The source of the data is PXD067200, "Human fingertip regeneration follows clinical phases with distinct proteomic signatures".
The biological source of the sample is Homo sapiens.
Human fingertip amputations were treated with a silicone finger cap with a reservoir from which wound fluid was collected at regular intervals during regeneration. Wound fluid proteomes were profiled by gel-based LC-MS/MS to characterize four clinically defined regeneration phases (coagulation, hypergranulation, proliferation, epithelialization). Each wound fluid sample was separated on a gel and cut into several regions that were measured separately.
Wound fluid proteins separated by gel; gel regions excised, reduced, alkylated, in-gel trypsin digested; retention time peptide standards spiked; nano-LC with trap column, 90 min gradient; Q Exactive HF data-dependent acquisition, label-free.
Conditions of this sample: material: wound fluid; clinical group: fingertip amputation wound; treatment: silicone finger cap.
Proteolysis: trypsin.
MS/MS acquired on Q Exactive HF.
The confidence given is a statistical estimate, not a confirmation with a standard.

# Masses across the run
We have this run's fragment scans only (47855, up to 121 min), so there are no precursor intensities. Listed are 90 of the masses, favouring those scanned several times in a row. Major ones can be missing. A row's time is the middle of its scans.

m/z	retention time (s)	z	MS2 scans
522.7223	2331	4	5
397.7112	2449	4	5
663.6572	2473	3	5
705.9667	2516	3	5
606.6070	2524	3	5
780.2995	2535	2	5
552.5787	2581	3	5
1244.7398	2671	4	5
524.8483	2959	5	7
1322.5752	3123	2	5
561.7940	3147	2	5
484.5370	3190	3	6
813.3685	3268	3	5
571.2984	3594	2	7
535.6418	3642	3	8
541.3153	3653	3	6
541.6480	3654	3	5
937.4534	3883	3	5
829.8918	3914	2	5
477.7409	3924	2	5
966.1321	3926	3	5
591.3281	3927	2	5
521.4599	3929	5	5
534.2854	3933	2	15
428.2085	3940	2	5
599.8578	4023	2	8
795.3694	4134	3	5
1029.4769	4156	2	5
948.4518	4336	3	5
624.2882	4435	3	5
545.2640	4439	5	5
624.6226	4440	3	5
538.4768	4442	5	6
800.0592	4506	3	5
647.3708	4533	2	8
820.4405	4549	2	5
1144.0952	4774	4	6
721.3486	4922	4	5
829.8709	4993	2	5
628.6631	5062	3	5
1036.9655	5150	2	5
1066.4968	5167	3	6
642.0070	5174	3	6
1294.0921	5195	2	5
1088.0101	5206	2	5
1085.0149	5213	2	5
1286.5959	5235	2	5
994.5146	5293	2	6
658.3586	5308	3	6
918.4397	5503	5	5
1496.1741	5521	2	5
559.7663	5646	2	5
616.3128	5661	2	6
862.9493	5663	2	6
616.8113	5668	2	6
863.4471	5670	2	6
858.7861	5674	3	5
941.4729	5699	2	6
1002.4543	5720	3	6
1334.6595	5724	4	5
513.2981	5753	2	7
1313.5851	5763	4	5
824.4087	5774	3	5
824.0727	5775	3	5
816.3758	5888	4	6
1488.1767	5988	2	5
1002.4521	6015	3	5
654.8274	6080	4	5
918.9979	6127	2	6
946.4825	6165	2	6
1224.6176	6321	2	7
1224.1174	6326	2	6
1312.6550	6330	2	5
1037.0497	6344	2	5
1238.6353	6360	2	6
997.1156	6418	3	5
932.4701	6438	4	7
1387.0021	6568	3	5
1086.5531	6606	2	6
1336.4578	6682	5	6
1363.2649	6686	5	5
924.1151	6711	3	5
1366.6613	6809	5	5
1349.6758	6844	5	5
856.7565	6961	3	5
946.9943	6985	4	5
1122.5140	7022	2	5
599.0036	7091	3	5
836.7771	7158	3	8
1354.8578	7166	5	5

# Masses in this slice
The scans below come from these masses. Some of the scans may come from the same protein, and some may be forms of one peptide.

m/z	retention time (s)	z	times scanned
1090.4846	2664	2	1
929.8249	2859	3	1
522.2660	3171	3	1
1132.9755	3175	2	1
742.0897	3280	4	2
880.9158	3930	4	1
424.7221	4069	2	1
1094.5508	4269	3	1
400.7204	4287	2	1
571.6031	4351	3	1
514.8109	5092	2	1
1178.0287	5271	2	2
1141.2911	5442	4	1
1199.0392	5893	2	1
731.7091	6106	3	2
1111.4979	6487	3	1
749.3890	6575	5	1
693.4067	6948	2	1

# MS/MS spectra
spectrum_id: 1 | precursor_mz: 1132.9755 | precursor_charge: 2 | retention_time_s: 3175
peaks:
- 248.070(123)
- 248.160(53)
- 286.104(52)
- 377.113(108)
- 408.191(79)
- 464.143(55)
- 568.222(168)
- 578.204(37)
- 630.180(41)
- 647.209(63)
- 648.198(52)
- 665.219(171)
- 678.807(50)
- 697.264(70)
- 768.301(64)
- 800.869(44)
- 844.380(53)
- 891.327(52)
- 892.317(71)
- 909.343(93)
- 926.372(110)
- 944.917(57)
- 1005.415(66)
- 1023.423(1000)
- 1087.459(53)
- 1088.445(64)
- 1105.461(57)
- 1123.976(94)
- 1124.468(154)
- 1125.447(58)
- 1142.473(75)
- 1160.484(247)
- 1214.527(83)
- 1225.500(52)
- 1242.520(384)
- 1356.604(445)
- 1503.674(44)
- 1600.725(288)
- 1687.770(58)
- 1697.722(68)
Best match: SC(+57.02)ESNSPFPVHPGTAEC(+57.02)C(+57.02)TK
Certainty: secure, 99%
Protein: Vitamin D-binding protein (GC, P02774)
Fragment ions: b2+ (248.070), y2+ (248.160), b3+ (377.113), y3+ (408.191), b4+ (464.143), y4+ (568.222), b6-H2O+ (647.209), b6-NH3+ (648.198), b6+ (665.219), y12++ (678.807), y5+ (697.264), y6+ (768.301), y14++ (800.869), y15++ (844.380), b8-H2O+ (891.327), b8-NH3+ (892.317), b8+ (909.343), y8+ (926.372), y17++ (944.917), y9-H2O+ (1005.415), y9+ (1023.423), b10-H2O+ (1087.459), b10-NH3+ (1088.445), b10+ (1105.461), p-H2O++ (1123.976), p-NH3++ (1124.468), y10-H2O+ (1142.473), y10+ (1160.484), a11+ (1214.527), b11-NH3+ (1225.500), b11+ (1242.520), y12+ (1356.604), y13+ (1503.674), y14+ (1600.725), y15+ (1687.770), b16+ (1697.722)

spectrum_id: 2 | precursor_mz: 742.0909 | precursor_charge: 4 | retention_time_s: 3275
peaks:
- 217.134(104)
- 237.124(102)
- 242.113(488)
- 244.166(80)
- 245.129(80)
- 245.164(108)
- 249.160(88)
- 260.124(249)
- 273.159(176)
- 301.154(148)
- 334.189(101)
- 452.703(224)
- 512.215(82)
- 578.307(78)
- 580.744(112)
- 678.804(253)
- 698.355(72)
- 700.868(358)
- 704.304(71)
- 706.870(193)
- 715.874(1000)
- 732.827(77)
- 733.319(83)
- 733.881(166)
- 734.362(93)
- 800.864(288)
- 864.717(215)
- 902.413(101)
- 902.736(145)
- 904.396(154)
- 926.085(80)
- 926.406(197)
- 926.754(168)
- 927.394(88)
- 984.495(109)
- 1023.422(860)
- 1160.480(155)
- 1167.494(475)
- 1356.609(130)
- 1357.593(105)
Best match: TSALSAK(+42.05)SC(+57.02)ESNSPFPVHPGTAEC(+57.02)C(+57.02)TK
Certainty: outside chance, 35%
Other possibilities: something else (favoured, 65%)
Protein: Vitamin D-binding protein (GC, P02774), if the peptide is right
Fragment ions: b3-H2O+ (242.113), b3+ (260.124), internal PVH (334.189), y9++ (512.215), internal PFPVH (578.307), y10++ (580.744), y12++ (678.804), y14++ (800.864), y9+ (1023.422), y10+ (1160.480), y12+ (1356.609)

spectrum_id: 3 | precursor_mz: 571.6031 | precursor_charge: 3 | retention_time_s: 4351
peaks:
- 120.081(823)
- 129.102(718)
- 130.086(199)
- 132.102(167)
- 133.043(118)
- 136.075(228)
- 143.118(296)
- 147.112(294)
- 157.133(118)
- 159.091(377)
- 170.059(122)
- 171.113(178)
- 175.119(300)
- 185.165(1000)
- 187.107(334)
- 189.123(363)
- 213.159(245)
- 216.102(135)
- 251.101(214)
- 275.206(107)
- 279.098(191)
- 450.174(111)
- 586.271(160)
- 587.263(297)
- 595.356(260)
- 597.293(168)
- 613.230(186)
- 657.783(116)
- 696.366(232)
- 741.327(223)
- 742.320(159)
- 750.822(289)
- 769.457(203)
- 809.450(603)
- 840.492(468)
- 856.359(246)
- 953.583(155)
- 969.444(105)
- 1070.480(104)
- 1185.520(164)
Best match: LVWEDTLDKYC(+57.02)DR
Certainty: secure, 99%
Protein: a variant or close relative of Extracellular matrix protein 1 (ECM1, Q16610)
Fragment ions: imm. C(cam) (133.043), imm. Y (136.075), imm. W (159.091), y1+ (175.119), a2+ (185.165), b2+ (213.159), y3+ (450.174), y4+ (613.230), y10++ (657.783), y5+ (741.327), y11-NH3++ (742.320), y11++ (750.822), y6+ (856.359), y7+ (969.444), y8+ (1070.480), y9+ (1185.520)

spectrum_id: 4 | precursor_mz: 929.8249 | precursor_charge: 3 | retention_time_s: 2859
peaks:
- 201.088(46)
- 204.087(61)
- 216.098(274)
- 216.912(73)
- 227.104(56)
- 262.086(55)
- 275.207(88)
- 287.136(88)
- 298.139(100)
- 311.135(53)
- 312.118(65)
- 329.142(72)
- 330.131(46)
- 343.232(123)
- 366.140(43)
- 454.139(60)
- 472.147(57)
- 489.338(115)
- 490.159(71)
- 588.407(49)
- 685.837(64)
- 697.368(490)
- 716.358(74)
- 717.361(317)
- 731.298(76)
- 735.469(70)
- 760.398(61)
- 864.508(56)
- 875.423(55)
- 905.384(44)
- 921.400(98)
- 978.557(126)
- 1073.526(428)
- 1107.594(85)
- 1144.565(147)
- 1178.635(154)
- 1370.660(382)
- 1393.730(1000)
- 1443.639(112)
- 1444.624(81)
Best match: no confident match

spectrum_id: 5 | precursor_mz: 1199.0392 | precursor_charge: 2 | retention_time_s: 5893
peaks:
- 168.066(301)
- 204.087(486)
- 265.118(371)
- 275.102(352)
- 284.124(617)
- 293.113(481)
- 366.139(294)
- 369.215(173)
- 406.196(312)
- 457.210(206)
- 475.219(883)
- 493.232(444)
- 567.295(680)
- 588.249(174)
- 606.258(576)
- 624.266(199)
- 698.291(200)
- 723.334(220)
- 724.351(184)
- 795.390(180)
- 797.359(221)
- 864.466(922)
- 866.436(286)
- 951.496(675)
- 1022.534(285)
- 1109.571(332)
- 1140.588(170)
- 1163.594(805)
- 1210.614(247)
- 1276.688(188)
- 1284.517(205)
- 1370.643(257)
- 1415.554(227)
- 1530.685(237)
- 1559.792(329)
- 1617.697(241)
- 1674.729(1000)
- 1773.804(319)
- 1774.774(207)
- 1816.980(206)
Best match: (+42.01)-SYLSMVGSC(+57.02)C(+57.02)TSASPTVC(+57.02)FLK
Certainty: probable, 90%
Protein: Vitamin D-binding protein (GC, P02774)
Fragment ions: a2+ (265.118), b2-H2O+ (275.102), b2+ (293.113), b3+ (406.196), b4-H2O+ (475.219), b4+ (493.232), y4+ (567.295), b5-H2O+ (606.258), b5+ (624.266), b6+ (723.334), y7+ (864.466), y8+ (951.496), y9+ (1022.534), y10+ (1109.571), y11+ (1210.614), y12+ (1370.643), y13+ (1530.685), y14+ (1617.697), y15+ (1674.729), y16+ (1773.804)

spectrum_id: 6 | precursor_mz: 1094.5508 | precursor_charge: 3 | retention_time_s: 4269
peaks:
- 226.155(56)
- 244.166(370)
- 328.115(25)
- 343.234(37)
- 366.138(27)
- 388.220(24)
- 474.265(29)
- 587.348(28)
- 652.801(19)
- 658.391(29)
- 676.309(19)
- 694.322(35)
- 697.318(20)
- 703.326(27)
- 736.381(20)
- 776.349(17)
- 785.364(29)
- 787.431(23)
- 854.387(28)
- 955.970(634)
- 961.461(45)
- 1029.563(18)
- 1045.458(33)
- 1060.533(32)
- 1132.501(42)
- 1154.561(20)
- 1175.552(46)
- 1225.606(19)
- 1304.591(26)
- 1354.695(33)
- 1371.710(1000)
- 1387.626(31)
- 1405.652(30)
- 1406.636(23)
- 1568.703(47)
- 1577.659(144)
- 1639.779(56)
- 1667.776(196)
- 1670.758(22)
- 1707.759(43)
Best match: none found

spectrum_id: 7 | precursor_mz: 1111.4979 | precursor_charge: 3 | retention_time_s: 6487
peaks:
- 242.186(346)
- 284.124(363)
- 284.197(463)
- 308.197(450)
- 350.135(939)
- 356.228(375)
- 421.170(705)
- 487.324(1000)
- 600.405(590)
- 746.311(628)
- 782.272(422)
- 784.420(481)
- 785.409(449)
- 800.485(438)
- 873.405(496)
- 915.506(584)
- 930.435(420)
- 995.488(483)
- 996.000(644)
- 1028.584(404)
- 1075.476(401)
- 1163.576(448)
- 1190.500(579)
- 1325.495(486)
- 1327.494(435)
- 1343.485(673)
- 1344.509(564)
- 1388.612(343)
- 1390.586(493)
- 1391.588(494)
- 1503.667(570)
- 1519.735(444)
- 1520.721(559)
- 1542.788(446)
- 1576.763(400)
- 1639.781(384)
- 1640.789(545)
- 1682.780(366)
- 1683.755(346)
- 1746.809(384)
Best match: SDFASNC(+57.02)C(+57.02)SINSPPLYC(+57.02)DSEIDAELKNIL
Certainty: probable, 90%
Protein: Vitamin D-binding protein (GC, P02774)
Fragment ions: internal PPL (308.197), b3+ (350.135), y6-H2O++ (356.228), b4+ (421.170), y4+ (487.324), y5+ (600.405), internal PPLYC(+57.02)D (746.311), b7+ (782.272), y7+ (800.485), y8+ (915.506), y17++ (995.488), y9+ (1028.584), b12-H2O+ (1325.495), b12+ (1343.485), y13+ (1519.735), y14+ (1682.780)

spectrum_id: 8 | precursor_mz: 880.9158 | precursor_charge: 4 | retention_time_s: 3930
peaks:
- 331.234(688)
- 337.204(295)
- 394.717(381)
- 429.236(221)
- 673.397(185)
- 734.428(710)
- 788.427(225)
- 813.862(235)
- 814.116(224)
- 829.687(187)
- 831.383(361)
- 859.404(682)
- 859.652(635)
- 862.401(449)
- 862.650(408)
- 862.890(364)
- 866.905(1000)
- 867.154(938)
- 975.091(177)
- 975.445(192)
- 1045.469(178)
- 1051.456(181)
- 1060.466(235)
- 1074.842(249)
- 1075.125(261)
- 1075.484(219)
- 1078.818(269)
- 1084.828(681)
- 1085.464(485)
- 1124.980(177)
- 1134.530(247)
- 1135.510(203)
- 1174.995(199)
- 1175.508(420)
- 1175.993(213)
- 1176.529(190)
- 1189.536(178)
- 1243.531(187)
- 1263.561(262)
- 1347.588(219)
Best match: VTITRDTSASTAYMELSSLRSEDTAVYYC(+57.02)AR via the M+3 peak
Certainty: uncertain, 40%
Other possibilities: something else (uncertain, 60%)
Protein: Immunoglobulin heavy variable 1-3 (IGHV1-3, A0A0C4DH29), if the peptide is right
Fragment ions: y6+ (831.383), b16-NH3++ (862.401)

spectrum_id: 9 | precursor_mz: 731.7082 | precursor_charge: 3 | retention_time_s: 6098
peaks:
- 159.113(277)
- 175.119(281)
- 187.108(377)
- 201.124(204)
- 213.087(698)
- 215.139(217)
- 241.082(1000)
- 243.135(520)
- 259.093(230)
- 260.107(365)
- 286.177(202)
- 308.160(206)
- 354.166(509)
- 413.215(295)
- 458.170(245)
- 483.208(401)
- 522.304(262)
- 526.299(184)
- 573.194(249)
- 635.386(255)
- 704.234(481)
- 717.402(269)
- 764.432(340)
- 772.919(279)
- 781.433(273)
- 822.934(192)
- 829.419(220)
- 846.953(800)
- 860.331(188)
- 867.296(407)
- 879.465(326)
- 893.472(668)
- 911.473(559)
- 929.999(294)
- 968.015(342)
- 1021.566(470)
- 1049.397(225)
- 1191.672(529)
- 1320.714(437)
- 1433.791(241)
Best match: EISELQSQ(+0.98)QKQEIEALYR
Certainty: outside chance, 15%
Other possibilities: EISELQSQQ(+0.98)KQEIEALYR (outside chance, 15%); EISELQSQQKQEIEALYR via the M+1 peak (outside chance, 15%); EISELQ(+0.98)SQQKQEIEALYR (outside chance, 15%); something else (uncertain, 40%)
The 1 Da shift has two readings: isotope or deamidation.
Protein: Serine/threonine-protein kinase WNK2 (WNK2, Q9Y3S1), if the peptide is right
Fragment ions (first sequence): y1+ (175.119), a2+ (215.139), b2+ (243.135), y4+ (522.304), y6+ (764.432), y7+ (893.472)

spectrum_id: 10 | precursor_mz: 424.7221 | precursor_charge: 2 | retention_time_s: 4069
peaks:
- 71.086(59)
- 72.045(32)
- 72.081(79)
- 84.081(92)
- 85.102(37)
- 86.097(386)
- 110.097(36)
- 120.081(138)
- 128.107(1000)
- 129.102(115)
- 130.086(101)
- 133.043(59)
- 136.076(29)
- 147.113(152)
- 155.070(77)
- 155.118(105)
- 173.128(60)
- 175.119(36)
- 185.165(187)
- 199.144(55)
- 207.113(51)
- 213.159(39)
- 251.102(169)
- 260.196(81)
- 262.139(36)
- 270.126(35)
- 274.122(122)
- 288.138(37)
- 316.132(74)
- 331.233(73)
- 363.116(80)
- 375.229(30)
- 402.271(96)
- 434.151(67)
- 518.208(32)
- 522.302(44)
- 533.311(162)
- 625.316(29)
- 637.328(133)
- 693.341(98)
Best match: (+42.01)-LC(+57.02)MAALK
Certainty: probable, 90%
Protein: Vitamin D-binding protein (GC, P02774)
Fragment ions: imm. K-NH3 (84.081), imm. L/I (86.097), a1+ (128.107), y1-H2O+ (129.102), y1-NH3+ (130.086), imm. C(cam) (133.043), y1+ (147.113), y2+ (260.196), internal MAA (274.122), a2+ (288.138), b2+ (316.132), y3+ (331.233), internal C(+57.02)MA (363.116), y4+ (402.271), internal C(+57.02)MAA (434.151), b4+ (518.208), y5+ (533.311), y6+ (693.341)

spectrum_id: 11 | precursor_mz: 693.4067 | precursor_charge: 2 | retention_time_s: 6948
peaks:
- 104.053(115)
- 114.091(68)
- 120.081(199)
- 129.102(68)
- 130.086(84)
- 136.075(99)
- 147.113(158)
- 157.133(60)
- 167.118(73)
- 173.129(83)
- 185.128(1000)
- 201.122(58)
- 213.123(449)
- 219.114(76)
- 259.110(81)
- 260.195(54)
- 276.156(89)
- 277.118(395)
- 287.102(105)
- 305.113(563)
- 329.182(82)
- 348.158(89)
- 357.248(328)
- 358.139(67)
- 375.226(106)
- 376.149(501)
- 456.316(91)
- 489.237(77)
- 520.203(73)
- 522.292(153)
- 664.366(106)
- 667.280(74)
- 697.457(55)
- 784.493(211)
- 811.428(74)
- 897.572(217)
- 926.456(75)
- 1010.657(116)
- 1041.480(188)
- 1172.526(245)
Best match: (+42.01)-DFALLSLQVPLK
Certainty: favoured, 75%
Other possibilities: something else (outside chance, 25%)
Protein: Complement C4-B (C4B, P0C0L5) (or a close relative), if the peptide is right
Fragment ions: imm. F (120.081), y1-H2O+ (129.102), y1-NH3+ (130.086), y1+ (147.113), internal AL-CO (157.133), internal LS-CO (173.129), internal AL (185.128), internal LS (201.122), internal FA (219.114), y2+ (260.195), a2+ (277.118), b2-H2O+ (287.102), b2+ (305.113), internal SLQ (329.182), a3+ (348.158), y3+ (357.248), b3-H2O+ (358.139), b3+ (376.149), y4+ (456.316), b4+ (489.237), y6+ (697.457), y7+ (784.493), y8+ (897.572), y9+ (1010.657)

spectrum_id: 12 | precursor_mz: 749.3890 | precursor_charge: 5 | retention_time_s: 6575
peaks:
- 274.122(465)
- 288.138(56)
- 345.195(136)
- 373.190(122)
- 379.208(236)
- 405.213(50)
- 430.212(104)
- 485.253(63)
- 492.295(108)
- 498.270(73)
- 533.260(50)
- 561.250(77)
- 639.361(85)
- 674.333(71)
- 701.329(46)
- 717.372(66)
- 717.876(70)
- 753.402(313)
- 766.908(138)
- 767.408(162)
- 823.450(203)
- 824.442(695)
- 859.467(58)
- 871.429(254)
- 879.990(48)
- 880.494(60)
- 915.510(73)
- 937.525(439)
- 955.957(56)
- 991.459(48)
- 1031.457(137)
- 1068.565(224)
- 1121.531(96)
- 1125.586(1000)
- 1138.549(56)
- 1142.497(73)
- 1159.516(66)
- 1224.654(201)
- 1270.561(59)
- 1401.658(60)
Best match: no confident match

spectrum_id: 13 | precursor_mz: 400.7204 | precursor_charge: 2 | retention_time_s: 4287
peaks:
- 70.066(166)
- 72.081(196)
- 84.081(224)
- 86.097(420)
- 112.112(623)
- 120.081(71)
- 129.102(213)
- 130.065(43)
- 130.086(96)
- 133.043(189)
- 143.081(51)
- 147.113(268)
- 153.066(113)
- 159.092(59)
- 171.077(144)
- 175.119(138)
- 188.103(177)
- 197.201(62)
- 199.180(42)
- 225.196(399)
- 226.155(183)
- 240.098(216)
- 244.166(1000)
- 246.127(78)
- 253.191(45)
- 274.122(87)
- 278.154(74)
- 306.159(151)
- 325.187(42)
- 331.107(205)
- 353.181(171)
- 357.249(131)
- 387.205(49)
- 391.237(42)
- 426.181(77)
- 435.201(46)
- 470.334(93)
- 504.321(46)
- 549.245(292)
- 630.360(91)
Best match: TPMNLPK
Certainty: probable, 95%
Protein: Kelch-like protein 2 (KLHL2, O95198)
Fragment ions: imm. P (70.066), imm. K-NH3 (84.081), imm. L/I (86.097), y1-H2O+ (129.102), y1-NH3+ (130.086), y1+ (147.113), y2-H2O+ (226.155), y2+ (244.166), internal NLP (325.187), y3+ (357.249), b4-H2O+ (426.181)

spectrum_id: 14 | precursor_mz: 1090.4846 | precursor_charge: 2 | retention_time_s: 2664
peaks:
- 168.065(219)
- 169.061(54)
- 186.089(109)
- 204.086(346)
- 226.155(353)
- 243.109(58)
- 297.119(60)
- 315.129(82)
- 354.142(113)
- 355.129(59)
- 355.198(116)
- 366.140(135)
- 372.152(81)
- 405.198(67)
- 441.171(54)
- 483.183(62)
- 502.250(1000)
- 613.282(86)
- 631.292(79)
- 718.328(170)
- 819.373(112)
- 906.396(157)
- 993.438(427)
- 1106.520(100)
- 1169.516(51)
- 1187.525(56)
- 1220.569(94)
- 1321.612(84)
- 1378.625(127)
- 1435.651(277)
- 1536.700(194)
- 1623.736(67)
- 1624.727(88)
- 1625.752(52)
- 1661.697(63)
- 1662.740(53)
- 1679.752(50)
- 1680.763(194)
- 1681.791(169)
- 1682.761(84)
Best match: GQGEQGSTGGTNISSTSEPKEE
Certainty: secure, 99%
Protein: Extracellular matrix protein 1 (ECM1, Q16610)
Fragment ions: b2-NH3+ (169.061), b2+ (186.089), internal PK (226.155), b3+ (243.109), internal QGE-H2O (297.119), internal QGE (315.129), b4-H2O+ (354.142), b4-NH3+ (355.129), internal EPK (355.198), b4+ (372.152), y3+ (405.198), b5-NH3+ (483.183), y4+ (502.250), y5-H2O+ (613.282), y5+ (631.292), y6+ (718.328), y7+ (819.373), y8+ (906.396), y9+ (993.438), y10+ (1106.520), b13-H2O+ (1169.516), b13+ (1187.525), y11+ (1220.569), y12+ (1321.612), y13+ (1378.625), y14+ (1435.651), y15+ (1536.700), y16+ (1623.736), y16+ iso1 (1624.727), b18-NH3+ (1661.697), y17-H2O+ (1662.740), y17+ (1680.763)

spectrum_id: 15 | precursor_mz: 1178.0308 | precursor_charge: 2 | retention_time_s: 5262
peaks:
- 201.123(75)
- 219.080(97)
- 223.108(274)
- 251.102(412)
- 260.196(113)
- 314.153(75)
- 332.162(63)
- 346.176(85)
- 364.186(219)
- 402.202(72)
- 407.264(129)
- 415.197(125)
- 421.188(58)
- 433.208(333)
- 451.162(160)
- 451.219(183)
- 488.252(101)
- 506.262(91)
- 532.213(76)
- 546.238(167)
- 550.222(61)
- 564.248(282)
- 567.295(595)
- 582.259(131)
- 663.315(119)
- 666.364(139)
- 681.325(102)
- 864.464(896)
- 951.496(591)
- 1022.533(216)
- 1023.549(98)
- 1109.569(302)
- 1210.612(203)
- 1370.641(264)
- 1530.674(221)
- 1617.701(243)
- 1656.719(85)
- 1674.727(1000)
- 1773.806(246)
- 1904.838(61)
Against scan 5, the neutral mass is about 42.02 Da lighter. Shared peaks include that scan's y9+, y10+, y11+, y12+, y13+, y14+, y15+ and y16+. Moved by the same mass: scan 5's b2+ to 251.102, b3+ to 364.186, b4+ to 451.219, b5+ to 582.259, b6+ to 681.325.
Best match: SYLSMVGSC(+57.02)C(+57.02)TSASPTVC(+57.02)FLK
Certainty: secure, 99%
Protein: Vitamin D-binding protein (GC, P02774)
Fragment ions: internal LS (201.123), internal SM (219.080), a2+ (223.108), b2+ (251.102), y2+ (260.196), internal LSM-H2O (314.153), internal LSM (332.162), b3-H2O+ (346.176), b3+ (364.186), y3+ (407.264), internal C(+57.02)FL (421.188), b4-H2O+ (433.208), b4+ (451.219), b5-H2O+ (564.248), y4+ (567.295), b5+ (582.259), b6-H2O+ (663.315), y5+ (666.364), b6+ (681.325), y7+ (864.464), y8+ (951.496), y9+ (1022.533), y10+ (1109.569), y11+ (1210.612), y12+ (1370.641), y13+ (1530.674), y14+ (1617.701), y15-H2O+ (1656.719), y15+ (1674.727), y16+ (1773.806), y17+ (1904.838)

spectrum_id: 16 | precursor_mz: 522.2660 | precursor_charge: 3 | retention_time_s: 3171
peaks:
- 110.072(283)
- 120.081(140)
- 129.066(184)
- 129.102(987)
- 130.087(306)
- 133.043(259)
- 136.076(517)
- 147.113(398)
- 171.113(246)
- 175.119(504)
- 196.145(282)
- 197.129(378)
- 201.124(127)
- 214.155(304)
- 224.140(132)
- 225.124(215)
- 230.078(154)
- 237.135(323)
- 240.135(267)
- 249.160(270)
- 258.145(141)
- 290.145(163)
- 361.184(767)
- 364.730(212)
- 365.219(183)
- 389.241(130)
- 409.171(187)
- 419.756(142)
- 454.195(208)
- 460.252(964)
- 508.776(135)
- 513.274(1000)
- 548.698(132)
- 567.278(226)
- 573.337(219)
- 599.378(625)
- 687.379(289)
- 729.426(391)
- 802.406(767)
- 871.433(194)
Best match: IQVFLQSIC(+57.02)DGER
Certainty: outside chance, 25%
Other possibilities: GPPGESGAAGPTGPIGSR (outside chance, 5%); something else (favoured, 70%)
More than one sequence is compatible with the scan.
Protein: Glycolipid transfer protein (GLTP, Q9NZD2), if the peptide is right
Fragment ions (first sequence): imm. F (120.081), imm. C(cam) (133.043), y1+ (175.119), a2+ (214.155), b2-H2O+ (224.140), b2-NH3+ (225.124), y3+ (361.184), b6+ (729.426)

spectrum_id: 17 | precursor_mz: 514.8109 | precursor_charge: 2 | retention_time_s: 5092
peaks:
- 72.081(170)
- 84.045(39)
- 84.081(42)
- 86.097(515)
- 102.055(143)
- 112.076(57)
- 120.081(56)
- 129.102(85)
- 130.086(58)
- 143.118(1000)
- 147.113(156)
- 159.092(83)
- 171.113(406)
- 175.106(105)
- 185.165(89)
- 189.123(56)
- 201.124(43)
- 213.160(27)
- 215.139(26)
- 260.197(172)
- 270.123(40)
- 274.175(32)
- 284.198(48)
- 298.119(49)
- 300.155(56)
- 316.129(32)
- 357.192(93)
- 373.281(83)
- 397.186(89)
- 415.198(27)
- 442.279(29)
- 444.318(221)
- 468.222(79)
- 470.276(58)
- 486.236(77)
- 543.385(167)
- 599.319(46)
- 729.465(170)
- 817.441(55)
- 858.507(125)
Best match: RDDVLIGLK
Certainty: uncertain, 50%
Other possibilities: (+26.02)-SFGPAIIIGK (outside chance, 5%); GIQNKDILK (outside chance, 5%); something else (uncertain, 40%)
More than one sequence is compatible with the scan.
Fragment ions (first sequence): imm. V (72.081), imm. K-NH3 (84.081), imm. L/I (86.097), y1-H2O+ (129.102), y1-NH3+ (130.086), y1+ (147.113), y2+ (260.197), internal LIG (284.198), b5++ (300.155), b4-H2O+ (468.222), b4+ (486.236), y5+ (543.385), b5+ (599.319)

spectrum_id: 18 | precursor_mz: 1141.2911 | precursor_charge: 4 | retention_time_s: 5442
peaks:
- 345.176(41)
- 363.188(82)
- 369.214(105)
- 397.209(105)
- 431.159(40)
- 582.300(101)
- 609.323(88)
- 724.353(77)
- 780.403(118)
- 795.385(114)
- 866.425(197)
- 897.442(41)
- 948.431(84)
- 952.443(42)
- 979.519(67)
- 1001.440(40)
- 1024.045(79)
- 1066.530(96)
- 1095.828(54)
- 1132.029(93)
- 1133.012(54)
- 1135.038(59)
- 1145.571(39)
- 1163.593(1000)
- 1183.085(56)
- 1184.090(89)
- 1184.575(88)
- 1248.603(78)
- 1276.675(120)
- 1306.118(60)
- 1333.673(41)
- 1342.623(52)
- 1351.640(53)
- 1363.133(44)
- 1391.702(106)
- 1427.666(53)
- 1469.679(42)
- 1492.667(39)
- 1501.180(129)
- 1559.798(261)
Best match: not identified

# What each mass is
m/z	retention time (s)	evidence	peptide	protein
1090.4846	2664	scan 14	GQGEQGSTGGTNISSTSEPKEE	ECM1
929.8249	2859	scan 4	not assigned	-
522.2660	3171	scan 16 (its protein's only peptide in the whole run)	IQVFLQSIC(+57.02)DGER (only a guess)	GLTP, if the peptide is right (rests on one peptide)
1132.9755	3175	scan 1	SC(+57.02)ESNSPFPVHPGTAEC(+57.02)C(+57.02)TK	GC
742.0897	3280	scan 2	TSALSAK(+42.05)SC(+57.02)ESNSPFPVHPGTAEC(+57.02)C(+57.02)TK (only a guess)	GC, if the peptide is right
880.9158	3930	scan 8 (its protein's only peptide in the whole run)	VTITRDTSASTAYMELSSLRSEDTAVYYC(+57.02)AR via the M+3 peak (only a guess)	IGHV1-3, if the peptide is right (rests on one peptide)
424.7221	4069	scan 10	(+42.01)-LC(+57.02)MAALK	GC
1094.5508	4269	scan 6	not assigned	-
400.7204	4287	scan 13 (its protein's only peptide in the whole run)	TPMNLPK	KLHL2 (rests on one peptide)
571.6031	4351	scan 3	LVWEDTLDKYC(+57.02)DR	a variant or close relative of ECM1
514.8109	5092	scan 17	RDDVLIGLK (uncertain)	-
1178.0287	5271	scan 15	SYLSMVGSC(+57.02)C(+57.02)TSASPTVC(+57.02)FLK	GC
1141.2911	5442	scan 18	not assigned	-
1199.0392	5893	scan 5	(+42.01)-SYLSMVGSC(+57.02)C(+57.02)TSASPTVC(+57.02)FLK	GC
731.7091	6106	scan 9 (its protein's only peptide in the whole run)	EISELQSQ(+0.98)QKQEIEALYR (only a guess)	WNK2, if the peptide is right (rests on one peptide)
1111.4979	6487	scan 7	SDFASNC(+57.02)C(+57.02)SINSPPLYC(+57.02)DSEIDAELKNIL	GC
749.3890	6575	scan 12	not assigned	-
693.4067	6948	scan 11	(+42.01)-DFALLSLQVPLK (uncertain)	C4B (or a close relative), if the peptide is right

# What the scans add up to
- Scans 1, 5, 7, 10 and 15: 4 peptides of Vitamin D-binding protein (GC, P02774). These scans cover residues 95-114, 121-127, 181-201 and 446-474 of its 474 residues. Scan 2 may belong here too.
- Scans 3 and 14: 2 peptides of Extracellular matrix protein 1 (ECM1, Q16610) or of its close relatives.